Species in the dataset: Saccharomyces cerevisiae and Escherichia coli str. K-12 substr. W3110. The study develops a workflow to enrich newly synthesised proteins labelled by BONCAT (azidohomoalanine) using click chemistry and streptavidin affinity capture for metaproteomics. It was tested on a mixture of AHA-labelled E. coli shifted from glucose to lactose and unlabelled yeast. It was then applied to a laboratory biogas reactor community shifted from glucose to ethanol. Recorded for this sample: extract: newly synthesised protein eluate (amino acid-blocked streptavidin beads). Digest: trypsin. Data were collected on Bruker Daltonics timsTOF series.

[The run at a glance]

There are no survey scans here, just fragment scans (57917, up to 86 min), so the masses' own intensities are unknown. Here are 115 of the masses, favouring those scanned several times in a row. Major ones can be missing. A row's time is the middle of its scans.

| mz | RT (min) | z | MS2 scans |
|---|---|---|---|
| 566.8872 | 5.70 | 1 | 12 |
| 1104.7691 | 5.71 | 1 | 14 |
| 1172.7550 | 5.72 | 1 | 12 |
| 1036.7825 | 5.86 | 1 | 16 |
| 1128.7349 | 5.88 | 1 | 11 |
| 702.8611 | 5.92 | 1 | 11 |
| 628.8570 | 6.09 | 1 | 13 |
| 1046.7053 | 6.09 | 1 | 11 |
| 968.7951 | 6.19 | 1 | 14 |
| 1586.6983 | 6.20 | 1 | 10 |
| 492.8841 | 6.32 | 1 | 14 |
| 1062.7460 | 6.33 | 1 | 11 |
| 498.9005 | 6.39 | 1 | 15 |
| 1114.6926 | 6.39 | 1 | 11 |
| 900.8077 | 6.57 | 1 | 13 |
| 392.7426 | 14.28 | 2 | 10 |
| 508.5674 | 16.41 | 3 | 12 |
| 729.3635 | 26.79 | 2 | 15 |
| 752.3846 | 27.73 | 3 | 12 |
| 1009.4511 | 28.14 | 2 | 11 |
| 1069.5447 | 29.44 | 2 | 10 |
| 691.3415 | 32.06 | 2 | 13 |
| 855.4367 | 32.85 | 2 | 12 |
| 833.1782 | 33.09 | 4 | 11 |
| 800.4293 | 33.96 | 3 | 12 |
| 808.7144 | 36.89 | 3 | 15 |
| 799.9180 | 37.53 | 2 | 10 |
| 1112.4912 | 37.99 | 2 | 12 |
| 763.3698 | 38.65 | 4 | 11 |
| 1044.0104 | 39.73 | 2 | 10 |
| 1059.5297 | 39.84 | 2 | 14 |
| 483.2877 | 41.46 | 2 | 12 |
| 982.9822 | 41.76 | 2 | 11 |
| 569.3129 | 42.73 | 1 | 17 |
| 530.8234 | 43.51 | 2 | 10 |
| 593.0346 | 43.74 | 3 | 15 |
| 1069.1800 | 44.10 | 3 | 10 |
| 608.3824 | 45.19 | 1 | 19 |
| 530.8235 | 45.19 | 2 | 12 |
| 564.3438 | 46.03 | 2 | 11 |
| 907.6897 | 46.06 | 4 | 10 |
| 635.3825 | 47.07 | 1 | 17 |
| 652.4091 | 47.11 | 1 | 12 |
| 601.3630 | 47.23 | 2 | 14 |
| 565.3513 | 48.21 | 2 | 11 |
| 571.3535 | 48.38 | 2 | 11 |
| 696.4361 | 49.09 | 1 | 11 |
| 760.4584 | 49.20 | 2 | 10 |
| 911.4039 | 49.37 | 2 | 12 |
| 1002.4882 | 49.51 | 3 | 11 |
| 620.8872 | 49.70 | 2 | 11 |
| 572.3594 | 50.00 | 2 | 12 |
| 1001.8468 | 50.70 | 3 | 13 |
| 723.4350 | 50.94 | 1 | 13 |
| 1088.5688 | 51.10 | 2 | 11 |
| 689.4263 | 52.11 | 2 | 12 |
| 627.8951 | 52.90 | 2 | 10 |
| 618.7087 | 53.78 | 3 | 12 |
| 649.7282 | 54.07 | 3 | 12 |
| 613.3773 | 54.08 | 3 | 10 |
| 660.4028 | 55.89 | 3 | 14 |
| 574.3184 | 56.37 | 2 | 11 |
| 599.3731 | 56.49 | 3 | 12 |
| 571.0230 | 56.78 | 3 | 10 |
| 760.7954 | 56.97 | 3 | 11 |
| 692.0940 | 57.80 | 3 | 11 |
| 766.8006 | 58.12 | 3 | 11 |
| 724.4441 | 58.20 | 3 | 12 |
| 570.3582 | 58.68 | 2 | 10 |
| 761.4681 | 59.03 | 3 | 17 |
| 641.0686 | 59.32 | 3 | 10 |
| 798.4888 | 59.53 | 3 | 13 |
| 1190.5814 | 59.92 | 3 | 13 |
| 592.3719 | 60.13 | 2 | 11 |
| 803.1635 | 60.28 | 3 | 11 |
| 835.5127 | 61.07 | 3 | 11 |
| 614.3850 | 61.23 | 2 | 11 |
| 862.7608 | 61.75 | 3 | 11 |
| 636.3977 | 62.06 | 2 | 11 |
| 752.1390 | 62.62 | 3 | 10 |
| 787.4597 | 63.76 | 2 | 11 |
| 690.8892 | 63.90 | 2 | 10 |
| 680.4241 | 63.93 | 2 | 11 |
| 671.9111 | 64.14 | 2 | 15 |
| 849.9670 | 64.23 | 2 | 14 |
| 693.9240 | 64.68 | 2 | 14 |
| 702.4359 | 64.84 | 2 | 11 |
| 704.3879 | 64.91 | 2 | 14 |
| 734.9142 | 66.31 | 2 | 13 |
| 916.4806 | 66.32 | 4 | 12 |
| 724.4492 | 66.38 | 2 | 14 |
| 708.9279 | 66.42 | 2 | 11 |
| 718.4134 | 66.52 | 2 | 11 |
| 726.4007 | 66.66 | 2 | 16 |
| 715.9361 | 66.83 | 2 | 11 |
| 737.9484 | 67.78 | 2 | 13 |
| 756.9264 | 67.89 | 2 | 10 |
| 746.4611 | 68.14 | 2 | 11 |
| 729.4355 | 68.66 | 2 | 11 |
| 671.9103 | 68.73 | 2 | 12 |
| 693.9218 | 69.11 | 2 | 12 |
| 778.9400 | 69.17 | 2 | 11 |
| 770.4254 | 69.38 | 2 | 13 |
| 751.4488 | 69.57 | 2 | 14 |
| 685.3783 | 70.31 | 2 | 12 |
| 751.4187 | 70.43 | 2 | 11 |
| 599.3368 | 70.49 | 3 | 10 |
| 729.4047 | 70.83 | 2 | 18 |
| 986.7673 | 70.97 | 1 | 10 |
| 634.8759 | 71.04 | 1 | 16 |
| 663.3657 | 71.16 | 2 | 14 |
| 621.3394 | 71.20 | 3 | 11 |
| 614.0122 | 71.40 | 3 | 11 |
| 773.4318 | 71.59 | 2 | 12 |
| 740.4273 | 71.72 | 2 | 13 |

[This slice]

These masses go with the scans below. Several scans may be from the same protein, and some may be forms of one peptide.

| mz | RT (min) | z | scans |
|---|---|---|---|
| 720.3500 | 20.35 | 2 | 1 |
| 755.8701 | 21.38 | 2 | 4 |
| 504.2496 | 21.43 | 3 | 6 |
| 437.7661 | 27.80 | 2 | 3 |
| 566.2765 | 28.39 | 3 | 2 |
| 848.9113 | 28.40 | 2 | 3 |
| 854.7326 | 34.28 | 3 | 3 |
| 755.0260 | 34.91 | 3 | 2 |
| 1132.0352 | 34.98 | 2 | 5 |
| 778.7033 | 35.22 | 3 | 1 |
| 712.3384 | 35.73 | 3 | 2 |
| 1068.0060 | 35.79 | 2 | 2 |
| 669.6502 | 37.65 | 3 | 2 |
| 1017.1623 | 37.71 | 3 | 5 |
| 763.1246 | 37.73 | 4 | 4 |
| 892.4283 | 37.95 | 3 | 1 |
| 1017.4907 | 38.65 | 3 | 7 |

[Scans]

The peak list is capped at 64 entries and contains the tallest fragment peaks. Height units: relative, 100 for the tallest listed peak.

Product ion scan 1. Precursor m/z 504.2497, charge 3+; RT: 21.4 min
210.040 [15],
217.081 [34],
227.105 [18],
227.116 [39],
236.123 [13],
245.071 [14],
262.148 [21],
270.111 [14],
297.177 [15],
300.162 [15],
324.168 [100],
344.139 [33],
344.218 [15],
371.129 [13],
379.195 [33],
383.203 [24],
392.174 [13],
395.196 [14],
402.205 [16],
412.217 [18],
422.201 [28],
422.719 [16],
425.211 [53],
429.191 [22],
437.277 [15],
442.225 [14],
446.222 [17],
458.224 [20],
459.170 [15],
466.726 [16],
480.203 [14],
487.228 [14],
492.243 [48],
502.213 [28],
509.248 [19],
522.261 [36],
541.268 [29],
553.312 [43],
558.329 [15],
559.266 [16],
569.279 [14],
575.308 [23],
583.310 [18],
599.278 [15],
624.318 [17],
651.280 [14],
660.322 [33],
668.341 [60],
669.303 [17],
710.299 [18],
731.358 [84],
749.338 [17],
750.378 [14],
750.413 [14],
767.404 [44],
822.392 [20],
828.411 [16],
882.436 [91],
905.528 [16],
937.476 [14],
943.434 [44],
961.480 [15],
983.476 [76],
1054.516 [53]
Call: VDEIATDVDKTPHA
Confidence in the match: 99%
Source protein: Aspartate carbamoyltransferase catalytic subunit (pyrB, P0A788)
Assigned peaks: 227.116 = y2, 324.168 = y3, 344.139 = b3, 425.211 = y4, 458.224 = internal DVDK, 492.243 = y9++, 553.312 = y5, 575.308 = y11-H2O++, 668.341 = y6, 750.378 = y7-NH3, 767.404 = y7, 882.436 = y8, 983.476 = y9, 1054.516 = y10

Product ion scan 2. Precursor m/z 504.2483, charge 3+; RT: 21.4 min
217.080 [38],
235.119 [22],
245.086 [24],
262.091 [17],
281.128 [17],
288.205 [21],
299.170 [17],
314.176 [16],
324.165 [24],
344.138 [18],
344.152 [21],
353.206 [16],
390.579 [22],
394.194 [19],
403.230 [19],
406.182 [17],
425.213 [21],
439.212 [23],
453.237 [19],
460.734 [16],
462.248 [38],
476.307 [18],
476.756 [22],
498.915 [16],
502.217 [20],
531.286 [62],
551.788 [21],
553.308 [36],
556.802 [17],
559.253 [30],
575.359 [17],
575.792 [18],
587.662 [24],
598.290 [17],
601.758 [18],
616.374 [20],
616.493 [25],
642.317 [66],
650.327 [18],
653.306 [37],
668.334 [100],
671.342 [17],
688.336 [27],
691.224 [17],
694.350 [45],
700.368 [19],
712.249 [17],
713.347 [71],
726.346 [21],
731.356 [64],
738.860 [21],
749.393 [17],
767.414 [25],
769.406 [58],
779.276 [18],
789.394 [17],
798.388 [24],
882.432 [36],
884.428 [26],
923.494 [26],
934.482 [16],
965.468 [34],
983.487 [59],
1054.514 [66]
Same precursor as scan 1 and at about the same time. The peaks in common include scan 1's y3, y4, y5, y6, y7, y8, y9 and y10.
Call: VDEIATDVDKTPHA
Confidence in the match: 99%
Source protein: Aspartate carbamoyltransferase catalytic subunit (pyrB, P0A788)
Assigned peaks: 324.165 = y3, 425.213 = y4, 439.212 = b4-H2O, 553.308 = y5, 575.792 = y11-NH3++, 650.327 = y6-H2O, 668.334 = y6, 749.393 = y7-H2O, 767.414 = y7, 882.432 = y8, 965.468 = y9-H2O, 983.487 = y9, 1054.514 = y10

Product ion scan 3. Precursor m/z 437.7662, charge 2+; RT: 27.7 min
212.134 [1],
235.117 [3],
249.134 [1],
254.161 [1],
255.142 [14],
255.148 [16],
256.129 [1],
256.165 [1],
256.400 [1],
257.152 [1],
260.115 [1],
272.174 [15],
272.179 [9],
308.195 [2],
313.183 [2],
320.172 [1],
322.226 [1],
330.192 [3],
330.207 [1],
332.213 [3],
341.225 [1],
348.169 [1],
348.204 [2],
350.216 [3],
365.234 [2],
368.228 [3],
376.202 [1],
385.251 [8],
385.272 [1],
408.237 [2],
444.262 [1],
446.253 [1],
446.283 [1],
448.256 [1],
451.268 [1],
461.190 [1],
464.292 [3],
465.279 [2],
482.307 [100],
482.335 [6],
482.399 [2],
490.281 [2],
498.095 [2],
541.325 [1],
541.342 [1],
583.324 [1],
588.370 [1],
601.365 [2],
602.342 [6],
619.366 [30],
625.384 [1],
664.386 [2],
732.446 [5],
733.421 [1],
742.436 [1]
Call: (+43.01)-VLHPLPR
Confidence in the match: 90%
Source protein: Aspartate carbamoyltransferase catalytic subunit (pyrB, P0A788)
Assigned peaks: 235.117 = internal HP, 254.161 = y2-H2O, 255.148 = y2-NH3, 256.165 = b2, 272.174 = y2, 308.195 = internal PLP, 348.204 = internal LHP, 365.234 = a3, 368.228 = y3-NH3, 385.251 = y3, 465.279 = y4-NH3, 482.307 = y4, 490.281 = b4, 602.342 = y5-NH3, 619.366 = y5, 732.446 = y6

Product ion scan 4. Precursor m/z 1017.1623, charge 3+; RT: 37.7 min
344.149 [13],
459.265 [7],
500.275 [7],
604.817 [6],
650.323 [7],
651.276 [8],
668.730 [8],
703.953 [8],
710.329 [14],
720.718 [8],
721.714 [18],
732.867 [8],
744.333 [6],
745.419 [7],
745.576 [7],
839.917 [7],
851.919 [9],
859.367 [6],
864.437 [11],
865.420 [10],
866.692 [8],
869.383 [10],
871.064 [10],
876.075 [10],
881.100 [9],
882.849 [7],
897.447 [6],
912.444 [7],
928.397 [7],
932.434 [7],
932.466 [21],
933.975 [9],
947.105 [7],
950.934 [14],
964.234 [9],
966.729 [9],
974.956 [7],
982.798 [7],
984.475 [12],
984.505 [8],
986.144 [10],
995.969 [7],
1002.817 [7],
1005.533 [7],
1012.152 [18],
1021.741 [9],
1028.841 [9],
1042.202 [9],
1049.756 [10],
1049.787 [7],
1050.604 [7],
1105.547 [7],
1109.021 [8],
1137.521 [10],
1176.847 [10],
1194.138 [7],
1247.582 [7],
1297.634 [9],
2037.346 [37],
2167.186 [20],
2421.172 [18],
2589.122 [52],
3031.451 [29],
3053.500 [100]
Call: VDEIATDVDKTPHAWYFQQAGNGIFAR
Confidence in the match: 60%
Source protein: Aspartate carbamoyltransferase catalytic subunit (pyrB, P0A788), if the peptide is right
Assigned peaks: 344.149 = b3, 604.817 = y11++, 744.333 = b7, 839.917 = b15++, 912.444 = b16-H2O++, 2421.172 = y21

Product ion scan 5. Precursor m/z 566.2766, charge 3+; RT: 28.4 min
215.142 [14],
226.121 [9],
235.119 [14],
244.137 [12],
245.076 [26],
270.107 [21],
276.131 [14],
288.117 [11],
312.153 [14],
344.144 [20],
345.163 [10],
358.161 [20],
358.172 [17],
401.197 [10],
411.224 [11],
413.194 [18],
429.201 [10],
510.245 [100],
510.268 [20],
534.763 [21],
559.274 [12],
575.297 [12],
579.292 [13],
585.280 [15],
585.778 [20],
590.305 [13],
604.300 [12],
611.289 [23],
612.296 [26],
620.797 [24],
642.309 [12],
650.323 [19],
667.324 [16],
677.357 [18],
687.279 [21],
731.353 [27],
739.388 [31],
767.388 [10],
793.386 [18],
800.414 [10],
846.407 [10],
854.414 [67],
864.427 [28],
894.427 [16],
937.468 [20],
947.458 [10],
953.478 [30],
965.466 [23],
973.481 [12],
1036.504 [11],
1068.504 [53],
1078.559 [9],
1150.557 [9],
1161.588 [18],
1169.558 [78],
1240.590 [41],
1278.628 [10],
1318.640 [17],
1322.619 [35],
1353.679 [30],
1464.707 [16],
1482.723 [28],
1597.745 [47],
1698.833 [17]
Against scan 1, the neutral mass is about 186.08 Da heavier. The peaks in common include scan 1's b3. Moved by the same mass: scan 1's y2 to 413.194 (y3 here), y3 to 510.245 (y4 here), y4 to 611.289 (y5 here), y5 to 739.388 (y6 here), y6 to 854.414 (y7 here).
Call: VDEIATDVDKTPHAW
Confidence in the match: 99%
Source protein: Aspartate carbamoyltransferase catalytic subunit (pyrB, P0A788)
Assigned peaks: 235.119 = internal PH, 245.076 = internal DE, 270.107 = internal ATD-H2O, 276.131 = y2, 288.117 = internal ATD, 344.144 = b3, 358.161 = internal DEI, 413.194 = y3, 510.245 = y4, 534.763 = y9++, 585.280 = y10++, 585.778 = b11-NH3++, 611.289 = y5, 612.296 = y11-NH3++, 620.797 = y11++, 739.388 = y6, 854.414 = y7, 953.478 = y8, 1068.504 = y9, 1169.558 = y10, 1240.590 = y11, 1353.679 = y12, 1464.707 = y13-H2O, 1482.723 = y13, 1597.745 = y14

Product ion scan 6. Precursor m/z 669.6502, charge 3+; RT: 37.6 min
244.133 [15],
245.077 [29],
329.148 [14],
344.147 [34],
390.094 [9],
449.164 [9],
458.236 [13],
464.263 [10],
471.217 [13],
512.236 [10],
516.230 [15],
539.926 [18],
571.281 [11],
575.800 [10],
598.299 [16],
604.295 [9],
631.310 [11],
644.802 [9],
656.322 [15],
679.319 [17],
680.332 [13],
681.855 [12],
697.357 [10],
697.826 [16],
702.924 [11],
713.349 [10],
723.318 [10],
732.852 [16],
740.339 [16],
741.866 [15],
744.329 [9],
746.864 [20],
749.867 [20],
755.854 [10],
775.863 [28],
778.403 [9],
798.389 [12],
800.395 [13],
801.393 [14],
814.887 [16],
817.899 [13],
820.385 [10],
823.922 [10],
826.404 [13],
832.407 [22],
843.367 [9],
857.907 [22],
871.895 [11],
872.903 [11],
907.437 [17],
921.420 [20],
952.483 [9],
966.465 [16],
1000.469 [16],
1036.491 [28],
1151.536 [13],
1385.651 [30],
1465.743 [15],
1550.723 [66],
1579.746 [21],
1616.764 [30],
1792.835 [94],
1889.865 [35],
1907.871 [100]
Compared with scan 5, the neutral mass is about 310.12 Da heavier. The peaks in common include that scan's b3. Shifted by that mass, divided by the ion's charge: that scan's y3 to 723.318 (y5 here), y4 to 820.385 (y6 here), y5 to 921.420 (y7 here), y10++ to 740.339 (y12++ here), y11 to 1550.723 (y13 here).
Call: VDEIATDVDKTPHAWYF
Confidence in the match: 99%
Source protein: Aspartate carbamoyltransferase catalytic subunit (pyrB, P0A788)
Assigned peaks: 329.148 = y2, 344.147 = b3, 723.318 = y5, 740.339 = y12++, 744.329 = b7, 746.864 = b14++, 775.863 = y13++, 820.385 = y6, 832.407 = y14++, 921.420 = y7, 1550.723 = y13, 1792.835 = y15, 1889.865 = y16-H2O, 1907.871 = y16

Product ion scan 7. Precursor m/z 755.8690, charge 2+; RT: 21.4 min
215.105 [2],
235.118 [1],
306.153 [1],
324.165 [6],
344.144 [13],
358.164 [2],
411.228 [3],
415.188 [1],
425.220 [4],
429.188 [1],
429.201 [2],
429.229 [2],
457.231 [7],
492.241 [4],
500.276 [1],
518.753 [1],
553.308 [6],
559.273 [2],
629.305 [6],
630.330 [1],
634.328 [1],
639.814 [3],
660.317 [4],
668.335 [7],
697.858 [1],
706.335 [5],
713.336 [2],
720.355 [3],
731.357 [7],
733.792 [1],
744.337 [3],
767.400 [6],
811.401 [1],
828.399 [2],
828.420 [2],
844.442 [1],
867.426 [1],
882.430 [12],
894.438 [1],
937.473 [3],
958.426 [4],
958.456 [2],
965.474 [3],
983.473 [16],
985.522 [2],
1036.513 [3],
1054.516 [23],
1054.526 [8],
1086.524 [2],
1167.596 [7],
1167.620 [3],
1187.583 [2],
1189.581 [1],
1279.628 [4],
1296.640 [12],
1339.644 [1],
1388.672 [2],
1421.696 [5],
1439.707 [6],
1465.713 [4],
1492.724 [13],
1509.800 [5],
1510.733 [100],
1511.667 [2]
Same neutral mass as scan 2, in a different charge state and at about the same time. The peaks in common include scan 2's y3, y4, y5, y6, y7, y8, y9 and y10.
Call: VDEIATDVDKTPHA
Confidence in the match: 99%
Source protein: Aspartate carbamoyltransferase catalytic subunit (pyrB, P0A788)
Assigned peaks: 215.105 = b2, 235.118 = internal PH, 306.153 = y3-H2O, 324.165 = y3, 344.144 = b3, 425.220 = y4, 457.231 = b4, 492.241 = y9++, 518.753 = y10-H2O++, 553.308 = y5, 629.305 = b6, 639.814 = y12-H2O++, 668.335 = y6, 706.335 = y13++, 744.337 = b7, 767.400 = y7, 882.430 = y8, 958.426 = b9, 965.474 = y9-H2O, 983.473 = y9, 1036.513 = y10-H2O, 1054.516 = y10, 1086.524 = b10, 1167.596 = y11, 1187.583 = b11, 1279.628 = y12-NH3, 1296.640 = y12, 1421.696 = b13, 1510.733 = precursor

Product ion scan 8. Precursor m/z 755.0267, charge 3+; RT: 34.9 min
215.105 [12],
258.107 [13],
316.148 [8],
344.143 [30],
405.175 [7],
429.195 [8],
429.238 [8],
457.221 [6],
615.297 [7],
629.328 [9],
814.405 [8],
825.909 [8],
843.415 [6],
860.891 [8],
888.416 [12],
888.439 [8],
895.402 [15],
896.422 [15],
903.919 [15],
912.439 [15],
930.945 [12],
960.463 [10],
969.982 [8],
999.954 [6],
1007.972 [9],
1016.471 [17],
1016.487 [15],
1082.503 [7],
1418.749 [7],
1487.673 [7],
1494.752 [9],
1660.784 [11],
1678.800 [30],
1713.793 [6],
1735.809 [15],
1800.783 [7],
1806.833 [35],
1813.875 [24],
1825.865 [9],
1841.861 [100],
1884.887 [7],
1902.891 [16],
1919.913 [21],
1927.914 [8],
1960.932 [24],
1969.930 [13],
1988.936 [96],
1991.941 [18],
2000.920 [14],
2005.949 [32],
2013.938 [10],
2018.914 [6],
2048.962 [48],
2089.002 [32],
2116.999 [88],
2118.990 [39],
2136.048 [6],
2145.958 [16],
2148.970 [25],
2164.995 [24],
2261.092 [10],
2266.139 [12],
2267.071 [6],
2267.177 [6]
Against scan 6, this peptide measures about 256.13 Da heavier. Shared peaks include scan 6's b3. Shifted by that mass, divided by the ion's charge: that scan's y13 to 1806.833 (y15 here), y13++ to 903.919 (y15++ here), y14++ to 960.463 (y16++ here), y15 to 2048.962 (y17 here).
Call: VDEIATDVDKTPHAWYFQQ
Confidence in the match: 99%
Source protein: Aspartate carbamoyltransferase catalytic subunit (pyrB, P0A788)
Assigned peaks: 215.105 = b2, 258.107 = y2-NH3, 316.148 = a3, 344.143 = b3, 405.175 = y3-NH3, 429.195 = internal DEIA, 457.221 = b4, 843.415 = b8, 895.402 = y15-NH3++, 903.919 = y15++, 912.439 = b16-H2O++, 960.463 = y16++, 1016.471 = y17-NH3++, 1082.503 = y18++, 1660.784 = b15-H2O, 1678.800 = b15, 1735.809 = y14, 1806.833 = y15, 1813.875 = a16, 1841.861 = b16, 1902.891 = y16-NH3, 1919.913 = y16, 1960.932 = a17, 1988.936 = b17, 2048.962 = y17, 2089.002 = a18, 2116.999 = b18, 2145.958 = y18-H2O

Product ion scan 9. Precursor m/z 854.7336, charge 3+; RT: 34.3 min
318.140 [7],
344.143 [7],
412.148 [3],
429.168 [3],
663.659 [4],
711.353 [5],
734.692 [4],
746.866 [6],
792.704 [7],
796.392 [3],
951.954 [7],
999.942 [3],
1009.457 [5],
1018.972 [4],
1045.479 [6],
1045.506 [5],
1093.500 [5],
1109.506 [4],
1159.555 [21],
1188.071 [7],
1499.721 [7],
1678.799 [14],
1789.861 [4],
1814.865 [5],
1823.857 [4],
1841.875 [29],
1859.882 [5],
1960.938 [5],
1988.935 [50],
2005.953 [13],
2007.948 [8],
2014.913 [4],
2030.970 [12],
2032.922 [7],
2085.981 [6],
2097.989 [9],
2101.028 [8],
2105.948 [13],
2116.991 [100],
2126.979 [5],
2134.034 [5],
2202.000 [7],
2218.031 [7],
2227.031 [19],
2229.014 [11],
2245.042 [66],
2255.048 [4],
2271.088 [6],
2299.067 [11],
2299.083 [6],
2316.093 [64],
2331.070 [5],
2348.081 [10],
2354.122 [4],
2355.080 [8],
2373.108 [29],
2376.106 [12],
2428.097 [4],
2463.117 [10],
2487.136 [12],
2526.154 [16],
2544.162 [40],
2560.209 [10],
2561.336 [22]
Compared with scan 8, this peptide measures about 299.12 Da heavier. The peaks in common include scan 8's b3, b15, b16, b17 and b18. Moved by the same mass: that scan's y15 to 2105.948 (y19 here), y17 to 2348.081 (y21 here).
Call: VDEIATDVDKTPHAWYFQQAGNG
Confidence in the match: 99%
Source protein: Aspartate carbamoyltransferase catalytic subunit (pyrB, P0A788)
Assigned peaks: 318.140 = y4, 344.143 = b3, 429.168 = y5-NH3, 711.353 = b13++, 746.866 = b14++, 1009.457 = y18-NH3++, 1678.799 = b15, 1823.857 = b16-H2O, 1841.875 = b16, 1960.938 = a17, 1988.935 = b17, 2105.948 = y19, 2116.991 = b18, 2202.000 = y20-NH3, 2227.031 = b19-H2O, 2245.042 = b19, 2299.067 = b20-NH3, 2316.093 = b20, 2331.070 = y21-NH3, 2348.081 = y21, 2355.080 = b21-H2O, 2373.108 = b21, 2463.117 = y22, 2487.136 = b22

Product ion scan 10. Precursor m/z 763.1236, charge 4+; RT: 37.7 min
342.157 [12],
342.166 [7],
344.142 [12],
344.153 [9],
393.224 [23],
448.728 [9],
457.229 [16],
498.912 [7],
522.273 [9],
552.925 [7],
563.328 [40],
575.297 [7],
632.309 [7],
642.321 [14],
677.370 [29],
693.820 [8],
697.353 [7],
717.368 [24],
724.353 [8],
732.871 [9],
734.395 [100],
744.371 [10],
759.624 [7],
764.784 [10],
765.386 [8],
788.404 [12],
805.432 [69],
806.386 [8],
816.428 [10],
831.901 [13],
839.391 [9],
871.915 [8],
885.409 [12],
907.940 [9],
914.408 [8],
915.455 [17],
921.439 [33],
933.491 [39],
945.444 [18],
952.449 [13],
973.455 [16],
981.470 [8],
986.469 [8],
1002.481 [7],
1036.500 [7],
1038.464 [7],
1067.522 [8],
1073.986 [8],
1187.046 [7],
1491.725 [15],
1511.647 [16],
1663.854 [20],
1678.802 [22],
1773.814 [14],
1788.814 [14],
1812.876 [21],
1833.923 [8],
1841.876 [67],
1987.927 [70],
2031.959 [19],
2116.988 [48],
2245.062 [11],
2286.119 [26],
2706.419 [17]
Compared with scan 9, this peptide measures about 487.29 Da heavier. Shared peaks include that scan's b3, b15, b16, b18 and b19. Shifted by that mass: scan 9's y4 to 805.432 (y8 here).
Call: VDEIATDVDKTPHAWYFQQAGNGIFAR
Confidence in the match: 90%
Source protein: Aspartate carbamoyltransferase catalytic subunit (pyrB, P0A788)
Assigned peaks: 344.142 = b3, 393.224 = y3, 457.229 = b4, 563.328 = y5, 677.370 = y6, 717.368 = y7-NH3, 734.395 = y7, 788.404 = y8-NH3, 805.432 = y8, 806.386 = y14-NH3++, 921.439 = b16++, 933.491 = y9, 986.469 = b17-NH3++, 1187.046 = b21++, 1678.802 = b15, 1841.876 = b16, 2116.988 = b18, 2245.062 = b19

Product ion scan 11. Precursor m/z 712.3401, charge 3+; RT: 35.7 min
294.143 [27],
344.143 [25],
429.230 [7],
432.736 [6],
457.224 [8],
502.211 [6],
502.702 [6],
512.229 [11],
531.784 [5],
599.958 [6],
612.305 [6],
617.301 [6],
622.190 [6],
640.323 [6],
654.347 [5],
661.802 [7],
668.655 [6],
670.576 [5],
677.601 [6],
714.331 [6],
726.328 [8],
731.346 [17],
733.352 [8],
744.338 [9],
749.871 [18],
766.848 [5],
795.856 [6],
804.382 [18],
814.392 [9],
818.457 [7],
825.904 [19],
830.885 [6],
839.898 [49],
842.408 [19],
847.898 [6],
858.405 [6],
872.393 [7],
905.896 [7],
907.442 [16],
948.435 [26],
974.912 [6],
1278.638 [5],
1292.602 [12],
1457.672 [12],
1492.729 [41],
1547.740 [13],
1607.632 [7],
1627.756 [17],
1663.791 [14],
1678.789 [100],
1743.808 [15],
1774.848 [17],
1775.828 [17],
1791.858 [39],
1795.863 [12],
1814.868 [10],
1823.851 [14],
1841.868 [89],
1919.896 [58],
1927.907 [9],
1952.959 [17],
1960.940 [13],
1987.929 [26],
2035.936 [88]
Compared with scan 8, this peptide measures about 128.06 Da lighter. Shared peaks include scan 8's b3, b4, b15 and b16. Moved by the same mass: that scan's y16 to 1791.858 (y15 here).
Call: VDEIATDVDKTPHAWYFQ
Confidence in the match: 99%
Source protein: Aspartate carbamoyltransferase catalytic subunit (pyrB, P0A788)
Assigned peaks: 294.143 = y2, 344.143 = b3, 429.230 = a4, 457.224 = b4, 714.331 = y5, 726.328 = b7-H2O, 744.338 = b7, 795.856 = y13-NH3++, 804.382 = y13++, 830.885 = b15-H2O++, 839.898 = b15++, 948.435 = y7, 1292.602 = y10, 1492.729 = b14, 1678.789 = b15, 1774.848 = y15-NH3, 1791.858 = y15, 1823.851 = b16-H2O, 1841.868 = b16, 2035.936 = y17

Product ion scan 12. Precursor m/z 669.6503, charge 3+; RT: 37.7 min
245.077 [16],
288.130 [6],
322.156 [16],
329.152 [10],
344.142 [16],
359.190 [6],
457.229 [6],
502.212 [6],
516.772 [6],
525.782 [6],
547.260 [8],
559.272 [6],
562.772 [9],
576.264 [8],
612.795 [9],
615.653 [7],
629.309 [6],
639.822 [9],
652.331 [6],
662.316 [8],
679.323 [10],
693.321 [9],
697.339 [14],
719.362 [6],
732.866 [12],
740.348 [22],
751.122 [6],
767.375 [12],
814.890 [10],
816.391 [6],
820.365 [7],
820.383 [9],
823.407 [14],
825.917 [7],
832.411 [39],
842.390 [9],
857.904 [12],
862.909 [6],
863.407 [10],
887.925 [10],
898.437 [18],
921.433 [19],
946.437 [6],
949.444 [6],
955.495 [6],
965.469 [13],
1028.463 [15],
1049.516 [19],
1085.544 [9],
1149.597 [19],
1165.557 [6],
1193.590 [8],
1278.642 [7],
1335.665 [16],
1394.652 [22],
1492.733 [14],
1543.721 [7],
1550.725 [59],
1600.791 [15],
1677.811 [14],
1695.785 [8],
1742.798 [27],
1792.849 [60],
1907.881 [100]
Same precursor as scan 6 and at about the same time. The peaks in common include that scan's y2, y6, y7, y12++, y13, y14++, y15 and y16.
Call: VDEIATDVDKTPHAWYF
Confidence in the match: 99%
Source protein: Aspartate carbamoyltransferase catalytic subunit (pyrB, P0A788)
Assigned peaks: 245.077 = internal DE, 329.152 = y2, 344.142 = b3, 457.229 = b4, 629.309 = b6, 740.348 = y12++, 820.383 = y6, 823.407 = y14-H2O++, 832.411 = y14++, 887.925 = y15-H2O++, 921.433 = y7, 1049.516 = y8, 1492.733 = b14, 1550.725 = y13, 1792.849 = y15, 1907.881 = y16

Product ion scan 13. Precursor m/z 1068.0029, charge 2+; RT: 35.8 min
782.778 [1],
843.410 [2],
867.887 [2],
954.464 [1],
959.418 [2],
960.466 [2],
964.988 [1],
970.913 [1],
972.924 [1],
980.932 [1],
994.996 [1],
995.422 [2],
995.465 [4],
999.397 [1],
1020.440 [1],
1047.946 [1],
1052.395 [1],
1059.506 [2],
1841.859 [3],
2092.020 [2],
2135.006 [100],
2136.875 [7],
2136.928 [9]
Call: VDEIATDVDKTPHAWYFQ
Confidence in the match: 45%
Source protein: Aspartate carbamoyltransferase catalytic subunit (pyrB, P0A788), if the peptide is right
Assigned peaks: 843.410 = b8, 1059.506 = precursor-NH3++, 1841.859 = b16, 2135.006 = precursor

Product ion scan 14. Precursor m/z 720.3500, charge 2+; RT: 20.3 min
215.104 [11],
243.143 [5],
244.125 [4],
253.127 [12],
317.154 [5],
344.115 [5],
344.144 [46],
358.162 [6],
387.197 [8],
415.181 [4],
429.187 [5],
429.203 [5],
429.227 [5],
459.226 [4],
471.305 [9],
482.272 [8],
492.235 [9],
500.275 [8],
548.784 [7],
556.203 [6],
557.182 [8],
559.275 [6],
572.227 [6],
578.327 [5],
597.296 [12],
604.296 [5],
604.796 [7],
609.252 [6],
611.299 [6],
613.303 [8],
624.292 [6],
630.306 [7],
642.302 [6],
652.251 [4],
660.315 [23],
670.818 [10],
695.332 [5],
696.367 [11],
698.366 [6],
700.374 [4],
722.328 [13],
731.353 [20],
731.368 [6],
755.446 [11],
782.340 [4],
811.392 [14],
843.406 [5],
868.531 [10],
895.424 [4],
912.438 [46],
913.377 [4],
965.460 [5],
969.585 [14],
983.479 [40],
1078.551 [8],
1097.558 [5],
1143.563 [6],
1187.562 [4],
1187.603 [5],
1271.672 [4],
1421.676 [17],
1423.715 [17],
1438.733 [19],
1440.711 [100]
Against scan 2, this peptide measures about 71.04 Da lighter. Shifted by that mass: scan 2's y3 to 253.127 (y2 here), y5 to 482.272 (y4 here), y6 to 597.296 (y5 here), y7 to 696.367 (y6 here), y8 to 811.392 (y7 here).
Call: VDEIATDVDKTPH
Confidence in the match: 99%
Source protein: Aspartate carbamoyltransferase catalytic subunit (pyrB, P0A788)
Assigned peaks: 215.104 = b2, 253.127 = y2, 344.144 = b3, 358.162 = internal DEI, 482.272 = y4, 492.235 = y9++, 548.784 = y10++, 597.296 = y5, 604.296 = y11-H2O++, 604.796 = y11-NH3++, 611.299 = b6-H2O, 613.303 = y11++, 670.818 = y12++, 696.367 = y6, 811.392 = y7, 843.406 = b8, 895.424 = y8-NH3, 912.438 = y8, 965.460 = y9-H2O, 983.479 = y9, 1078.551 = y10-H2O, 1187.562 = b11

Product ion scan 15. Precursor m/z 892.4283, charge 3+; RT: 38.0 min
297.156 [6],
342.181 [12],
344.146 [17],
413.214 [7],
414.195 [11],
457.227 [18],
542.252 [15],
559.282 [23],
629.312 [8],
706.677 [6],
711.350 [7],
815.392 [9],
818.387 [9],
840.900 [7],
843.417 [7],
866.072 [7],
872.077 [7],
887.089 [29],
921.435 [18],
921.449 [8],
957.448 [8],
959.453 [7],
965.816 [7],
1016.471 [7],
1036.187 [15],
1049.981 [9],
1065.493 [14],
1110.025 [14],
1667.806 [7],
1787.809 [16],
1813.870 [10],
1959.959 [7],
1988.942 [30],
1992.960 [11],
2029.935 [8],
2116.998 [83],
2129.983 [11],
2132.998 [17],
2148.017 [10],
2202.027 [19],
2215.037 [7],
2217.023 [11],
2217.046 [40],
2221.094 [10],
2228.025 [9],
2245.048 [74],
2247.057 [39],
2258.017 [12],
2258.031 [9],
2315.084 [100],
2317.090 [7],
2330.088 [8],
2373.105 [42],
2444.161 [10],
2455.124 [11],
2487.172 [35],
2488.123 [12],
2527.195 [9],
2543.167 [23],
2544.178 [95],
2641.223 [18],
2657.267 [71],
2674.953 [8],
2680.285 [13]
Compared with scan 9, the neutral mass is about 113.08 Da heavier. The peaks in common include that scan's b3, b13++, b17, b18, b19, b21 and b22.
Call: VDEIATDVDKTPHAWYFQQAGNGI
Confidence in the match: 99%
Source protein: Aspartate carbamoyltransferase catalytic subunit (pyrB, P0A788)
Assigned peaks: 344.146 = b3, 414.195 = y5-NH3, 457.227 = b4, 542.252 = y6-NH3, 559.282 = y6, 629.312 = b6, 711.350 = b13++, 843.417 = b8, 921.435 = b16++, 1049.981 = b18-H2O++, 1065.493 = y19-H2O++, 1110.025 = y20++, 1988.942 = b17, 2029.935 = y18-NH3, 2116.998 = b18, 2129.983 = y19-H2O, 2148.017 = y19, 2202.027 = y20-NH3, 2217.046 = a19, 2228.025 = b19-NH3, 2245.048 = b19, 2315.084 = y21-NH3, 2373.105 = b21, 2444.161 = y22-NH3, 2487.172 = b22, 2527.195 = b23-NH3, 2544.178 = b23

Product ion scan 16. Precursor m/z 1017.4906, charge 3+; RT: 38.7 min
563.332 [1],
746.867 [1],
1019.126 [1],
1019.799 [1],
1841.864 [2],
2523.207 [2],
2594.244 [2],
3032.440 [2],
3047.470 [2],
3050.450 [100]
Relative to scan 9, this peptide measures about 488.27 Da heavier. Recurring here: that scan's b14++ and b16. Shifted by that mass: that scan's y19 to 2594.244 (y23 here).
Call: VDEIATDVDKTPHAWYFQQAGN(+0.98)GIFAR
Confidence in the match: 55%
Source protein: Aspartate carbamoyltransferase catalytic subunit (pyrB, P0A788), if the peptide is right
Assigned peaks: 563.332 = y5, 746.867 = b14++, 1841.864 = b16, 2523.207 = y22, 2594.244 = y23, 3050.450 = precursor

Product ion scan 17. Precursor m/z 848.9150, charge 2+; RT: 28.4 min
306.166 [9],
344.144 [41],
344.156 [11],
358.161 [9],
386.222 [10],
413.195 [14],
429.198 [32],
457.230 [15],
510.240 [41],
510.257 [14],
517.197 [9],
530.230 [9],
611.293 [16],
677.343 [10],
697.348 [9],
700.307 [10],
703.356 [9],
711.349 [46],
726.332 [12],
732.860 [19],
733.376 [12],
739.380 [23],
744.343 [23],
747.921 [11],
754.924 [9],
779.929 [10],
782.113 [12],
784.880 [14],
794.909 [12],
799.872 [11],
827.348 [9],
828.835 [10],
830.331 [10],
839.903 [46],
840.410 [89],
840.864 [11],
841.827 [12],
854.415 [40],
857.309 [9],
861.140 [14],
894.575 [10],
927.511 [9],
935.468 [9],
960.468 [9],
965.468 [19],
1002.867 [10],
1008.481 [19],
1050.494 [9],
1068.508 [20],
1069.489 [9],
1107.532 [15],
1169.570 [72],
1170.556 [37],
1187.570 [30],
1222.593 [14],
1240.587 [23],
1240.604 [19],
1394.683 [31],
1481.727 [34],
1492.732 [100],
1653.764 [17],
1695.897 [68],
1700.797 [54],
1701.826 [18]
The same neutral mass as scan 5, at another charge and at about the same time. The peaks in common include that scan's y3, y4, y5, y6, y7, y9, y10 and y11.
Call: VDEIATDVDKTPHAW
Confidence in the match: 99%
Source protein: Aspartate carbamoyltransferase catalytic subunit (pyrB, P0A788)
Assigned peaks: 344.144 = b3, 358.161 = internal DEI, 413.195 = y3, 429.198 = internal DEIA, 457.230 = b4, 510.240 = y4, 510.257 = b5-H2O, 611.293 = y5, 677.343 = y12++, 711.349 = b13++, 726.332 = b7-H2O, 732.860 = y13-H2O++, 739.380 = y6, 744.343 = b7, 839.903 = precursor-H2O++, 840.410 = precursor-NH3++, 854.415 = y7, 935.468 = y8-H2O, 1050.494 = y9-H2O, 1068.508 = y9, 1069.489 = b10-NH3, 1169.570 = y10, 1170.556 = b11-NH3, 1187.570 = b11, 1222.593 = y11-H2O, 1240.604 = y11, 1492.732 = b14

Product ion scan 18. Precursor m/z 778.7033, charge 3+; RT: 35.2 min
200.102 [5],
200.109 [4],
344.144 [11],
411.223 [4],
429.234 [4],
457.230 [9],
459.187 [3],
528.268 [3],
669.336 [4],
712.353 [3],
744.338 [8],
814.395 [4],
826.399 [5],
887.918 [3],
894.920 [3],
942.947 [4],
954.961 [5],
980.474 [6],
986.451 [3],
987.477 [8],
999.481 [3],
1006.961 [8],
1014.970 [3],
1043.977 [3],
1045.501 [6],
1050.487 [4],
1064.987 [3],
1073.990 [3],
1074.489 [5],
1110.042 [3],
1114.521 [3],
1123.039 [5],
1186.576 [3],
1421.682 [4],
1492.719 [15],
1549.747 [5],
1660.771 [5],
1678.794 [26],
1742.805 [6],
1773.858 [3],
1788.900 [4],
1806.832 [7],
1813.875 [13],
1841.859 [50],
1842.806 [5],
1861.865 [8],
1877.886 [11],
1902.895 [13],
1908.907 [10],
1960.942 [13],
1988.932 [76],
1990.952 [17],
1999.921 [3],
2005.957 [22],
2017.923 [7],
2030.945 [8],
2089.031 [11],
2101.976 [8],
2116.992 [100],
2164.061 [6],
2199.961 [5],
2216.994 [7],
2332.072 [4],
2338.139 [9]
Compared with scan 8, this peptide measures about 71.03 Da heavier. The peaks in common include that scan's b3, b4, b15, b16, b17 and b18. Shifted by that mass: that scan's y14 to 1806.832 (y15 here), y15 to 1877.886 (y16 here), y16 to 1990.952 (y17 here).
Call: VDEIATDVDKTPHAWYFQQA
Confidence in the match: 99%
Source protein: Aspartate carbamoyltransferase catalytic subunit (pyrB, P0A788)
Assigned peaks: 200.102 = y2-H2O, 344.144 = b3, 429.234 = a4, 457.230 = b4, 528.268 = b5, 744.338 = b7, 894.920 = y15-H2O++, 986.451 = b17-NH3++, 987.477 = y17-NH3++, 1050.487 = y8, 1114.521 = b19-NH3++, 1123.039 = b19++, 1421.682 = b13, 1492.719 = b14, 1660.771 = b15-H2O, 1678.794 = b15, 1806.832 = y15, 1813.875 = a16, 1841.859 = b16, 1877.886 = y16, 1960.942 = a17, 1988.932 = b17, 1990.952 = y17, 2101.976 = y18-H2O, 2116.992 = b18, 2216.994 = y19-H2O

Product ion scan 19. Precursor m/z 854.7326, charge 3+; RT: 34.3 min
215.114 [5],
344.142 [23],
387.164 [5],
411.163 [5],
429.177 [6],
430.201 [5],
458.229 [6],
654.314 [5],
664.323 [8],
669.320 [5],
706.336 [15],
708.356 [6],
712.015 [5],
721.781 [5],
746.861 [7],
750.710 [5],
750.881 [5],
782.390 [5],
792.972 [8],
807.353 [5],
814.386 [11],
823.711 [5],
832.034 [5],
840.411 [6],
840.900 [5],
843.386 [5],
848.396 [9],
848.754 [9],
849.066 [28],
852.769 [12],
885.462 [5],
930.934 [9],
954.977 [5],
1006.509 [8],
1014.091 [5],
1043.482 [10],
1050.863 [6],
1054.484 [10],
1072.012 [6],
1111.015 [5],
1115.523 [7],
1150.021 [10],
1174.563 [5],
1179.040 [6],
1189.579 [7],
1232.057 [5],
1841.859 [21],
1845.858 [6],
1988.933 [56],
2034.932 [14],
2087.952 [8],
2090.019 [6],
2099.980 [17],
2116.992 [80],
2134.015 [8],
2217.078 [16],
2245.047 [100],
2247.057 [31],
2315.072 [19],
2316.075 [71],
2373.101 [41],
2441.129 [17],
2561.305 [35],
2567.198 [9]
Same precursor as scan 9 and at about the same time. Recurring here: that scan's b3, b14++, b16, b17, b18, b19, b20 and b21.
Call: VDEIATDVDKTPHAWYFQQAGNG
Confidence in the match: 98%
Source protein: Aspartate carbamoyltransferase catalytic subunit (pyrB, P0A788)
Assigned peaks: 344.142 = b3, 429.177 = y5-NH3, 746.861 = b14++, 849.066 = precursor-NH3+++, 1150.021 = b20-NH3++, 1174.563 = y21++, 1232.057 = y22++, 1841.859 = b16, 1988.933 = b17, 2034.932 = y18, 2087.952 = y19-H2O, 2099.980 = b18-NH3, 2116.992 = b18, 2245.047 = b19, 2316.075 = b20, 2373.101 = b21

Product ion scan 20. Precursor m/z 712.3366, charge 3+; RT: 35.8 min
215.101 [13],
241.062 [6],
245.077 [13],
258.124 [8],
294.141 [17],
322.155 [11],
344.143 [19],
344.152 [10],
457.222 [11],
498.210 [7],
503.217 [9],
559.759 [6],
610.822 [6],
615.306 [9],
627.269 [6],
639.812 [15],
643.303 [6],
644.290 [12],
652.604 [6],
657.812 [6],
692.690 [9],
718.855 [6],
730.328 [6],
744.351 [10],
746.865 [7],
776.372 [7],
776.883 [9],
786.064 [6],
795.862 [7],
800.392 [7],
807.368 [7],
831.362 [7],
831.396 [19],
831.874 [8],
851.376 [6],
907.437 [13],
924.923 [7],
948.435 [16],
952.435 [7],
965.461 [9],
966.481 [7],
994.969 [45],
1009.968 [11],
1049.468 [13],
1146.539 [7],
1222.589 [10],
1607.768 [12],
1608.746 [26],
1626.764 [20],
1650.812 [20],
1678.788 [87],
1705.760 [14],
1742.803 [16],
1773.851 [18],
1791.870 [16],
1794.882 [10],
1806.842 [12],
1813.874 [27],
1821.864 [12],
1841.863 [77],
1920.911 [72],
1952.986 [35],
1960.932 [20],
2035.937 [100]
The same precursor as scan 11 and at about the same time. Recurring here: that scan's b4, b7, b15, b16, y2, y7, y15 and y17.
Call: VDEIATDVDKTPHAWYFQ
Confidence in the match: 99%
Source protein: Aspartate carbamoyltransferase catalytic subunit (pyrB, P0A788)
Assigned peaks: 215.101 = b2, 245.077 = internal DE, 258.124 = internal AW, 294.141 = y2, 344.143 = b3, 457.222 = b4, 744.351 = b7, 746.865 = b14++, 795.862 = y13-NH3++, 831.396 = b15-NH3++, 851.376 = y6, 948.435 = y7, 952.435 = y16-NH3++, 994.969 = b17++, 1009.968 = y17-NH3++, 1049.468 = y8, 1607.768 = y13, 1650.812 = a15, 1678.788 = b15, 1773.851 = y15-H2O, 1791.870 = y15, 1813.874 = a16, 1841.863 = b16, 1920.911 = y16, 2035.937 = y17

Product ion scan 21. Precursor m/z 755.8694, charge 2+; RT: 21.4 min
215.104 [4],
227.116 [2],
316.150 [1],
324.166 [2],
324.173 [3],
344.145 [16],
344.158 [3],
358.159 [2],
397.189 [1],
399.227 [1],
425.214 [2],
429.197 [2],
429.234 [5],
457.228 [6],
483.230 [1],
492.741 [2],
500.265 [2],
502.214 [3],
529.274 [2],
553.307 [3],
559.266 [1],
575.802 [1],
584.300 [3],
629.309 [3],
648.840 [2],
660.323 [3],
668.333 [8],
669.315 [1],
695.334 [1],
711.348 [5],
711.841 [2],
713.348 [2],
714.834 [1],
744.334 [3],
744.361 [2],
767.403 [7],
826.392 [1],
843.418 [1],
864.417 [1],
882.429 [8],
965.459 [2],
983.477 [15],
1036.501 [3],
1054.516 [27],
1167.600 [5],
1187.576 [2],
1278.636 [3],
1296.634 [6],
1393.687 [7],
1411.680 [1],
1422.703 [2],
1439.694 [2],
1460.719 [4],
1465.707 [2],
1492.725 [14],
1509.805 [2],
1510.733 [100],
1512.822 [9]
Same precursor as scan 7 and at about the same time. The peaks in common include scan 7's y5, y6, y7, y8, y9, y10, y11 and y12.
Call: VDEIATDVDKTPHA
Confidence in the match: 99%
Source protein: Aspartate carbamoyltransferase catalytic subunit (pyrB, P0A788)
Assigned peaks: 215.104 = b2, 227.116 = y2, 316.150 = a3, 324.166 = y3, 344.145 = b3, 358.159 = internal DEI, 425.214 = y4, 429.197 = internal DEIA, 429.234 = a4, 457.228 = b4, 483.230 = y9-H2O++, 553.307 = y5, 584.300 = y11++, 629.309 = b6, 668.333 = y6, 711.348 = b13++, 744.334 = b7, 767.403 = y7, 843.418 = b8, 864.417 = y8-H2O, 882.429 = y8, 965.459 = y9-H2O, 983.477 = y9, 1036.501 = y10-H2O, 1054.516 = y10, 1167.600 = y11, 1187.576 = b11, 1278.636 = y12-H2O, 1296.634 = y12, 1411.680 = y13, 1510.733 = precursor

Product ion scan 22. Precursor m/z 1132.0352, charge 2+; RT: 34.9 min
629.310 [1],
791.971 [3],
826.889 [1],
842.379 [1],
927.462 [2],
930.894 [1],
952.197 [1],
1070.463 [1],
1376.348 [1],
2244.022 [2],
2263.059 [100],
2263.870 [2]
Call: VDEIATDVDKTPHAWYFQQ
Confidence in the match: 60%
Source protein: Aspartate carbamoyltransferase catalytic subunit (pyrB, P0A788), if the peptide is right
Assigned peaks: 629.310 = b6, 842.379 = y6, 2263.059 = precursor

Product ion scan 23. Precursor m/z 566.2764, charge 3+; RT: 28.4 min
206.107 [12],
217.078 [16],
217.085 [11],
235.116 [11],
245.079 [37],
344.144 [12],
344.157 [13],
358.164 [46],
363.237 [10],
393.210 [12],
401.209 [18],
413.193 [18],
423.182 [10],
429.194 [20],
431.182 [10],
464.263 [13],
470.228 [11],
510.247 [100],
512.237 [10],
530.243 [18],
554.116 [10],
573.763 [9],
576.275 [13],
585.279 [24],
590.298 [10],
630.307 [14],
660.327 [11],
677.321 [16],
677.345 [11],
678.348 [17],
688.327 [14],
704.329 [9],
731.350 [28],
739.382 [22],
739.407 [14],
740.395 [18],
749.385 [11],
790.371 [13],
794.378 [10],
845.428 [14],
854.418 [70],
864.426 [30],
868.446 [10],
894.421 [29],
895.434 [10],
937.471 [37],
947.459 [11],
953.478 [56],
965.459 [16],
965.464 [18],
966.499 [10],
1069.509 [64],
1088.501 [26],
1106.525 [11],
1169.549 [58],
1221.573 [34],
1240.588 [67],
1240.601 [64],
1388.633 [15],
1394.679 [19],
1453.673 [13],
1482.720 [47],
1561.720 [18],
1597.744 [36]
Same precursor as scan 5 and at about the same time. Shared peaks include scan 5's y6, y7, y8, y10, y10++, y11, y13 and y14.
Call: VDEIATDVDKTPHAW
Confidence in the match: 99%
Source protein: Aspartate carbamoyltransferase catalytic subunit (pyrB, P0A788)
Assigned peaks: 235.116 = internal PH, 344.144 = b3, 413.193 = y3, 429.194 = internal DEIA, 464.263 = internal KTPH, 510.247 = y4, 576.275 = y10-H2O++, 585.279 = y10++, 677.345 = y12++, 739.382 = y6, 790.371 = y14-H2O++, 854.418 = y7, 953.478 = y8, 1069.509 = b10-NH3, 1169.549 = y10, 1240.601 = y11, 1482.720 = y13, 1597.744 = y14

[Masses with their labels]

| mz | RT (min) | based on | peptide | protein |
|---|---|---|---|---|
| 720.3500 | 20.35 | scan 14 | VDEIATDVDKTPH | pyrB |
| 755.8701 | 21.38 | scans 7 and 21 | VDEIATDVDKTPHA | pyrB |
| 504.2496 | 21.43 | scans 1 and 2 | VDEIATDVDKTPHA | pyrB |
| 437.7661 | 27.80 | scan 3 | (+43.01)-VLHPLPR | pyrB |
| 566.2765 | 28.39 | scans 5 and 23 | VDEIATDVDKTPHAW | pyrB |
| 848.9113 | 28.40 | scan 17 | VDEIATDVDKTPHAW | pyrB |
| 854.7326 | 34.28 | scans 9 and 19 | VDEIATDVDKTPHAWYFQQAGNG | pyrB |
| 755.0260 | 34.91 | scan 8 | VDEIATDVDKTPHAWYFQQ | pyrB |
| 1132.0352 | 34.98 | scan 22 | VDEIATDVDKTPHAWYFQQ (uncertain) | pyrB, if the peptide is right |
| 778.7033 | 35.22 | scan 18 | VDEIATDVDKTPHAWYFQQA | pyrB |
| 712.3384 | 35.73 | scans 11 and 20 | VDEIATDVDKTPHAWYFQ | pyrB |
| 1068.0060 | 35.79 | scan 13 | VDEIATDVDKTPHAWYFQ (only a guess) | pyrB, if the peptide is right |
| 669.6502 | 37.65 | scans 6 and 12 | VDEIATDVDKTPHAWYF | pyrB |
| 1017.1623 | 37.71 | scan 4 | VDEIATDVDKTPHAWYFQQAGNGIFAR (uncertain) | pyrB, if the peptide is right |
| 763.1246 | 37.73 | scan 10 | VDEIATDVDKTPHAWYFQQAGNGIFAR | pyrB |
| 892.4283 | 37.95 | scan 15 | VDEIATDVDKTPHAWYFQQAGNGI | pyrB |
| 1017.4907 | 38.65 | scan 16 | VDEIATDVDKTPHAWYFQQAGN(+0.98)GIFAR (uncertain) | pyrB, if the peptide is right |

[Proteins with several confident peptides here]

- Scans 1, 2, 3, 5, 6, 7, 8, 9, 10, 11, 12, 14, 15, 17, 18, 19, 20, 21 and 23: 11 peptides of Aspartate carbamoyltransferase catalytic subunit (pyrB, P0A788). These scans cover residues 264-297 of its 311 residues. Scans 4, 13, 16 and 22 may belong here too.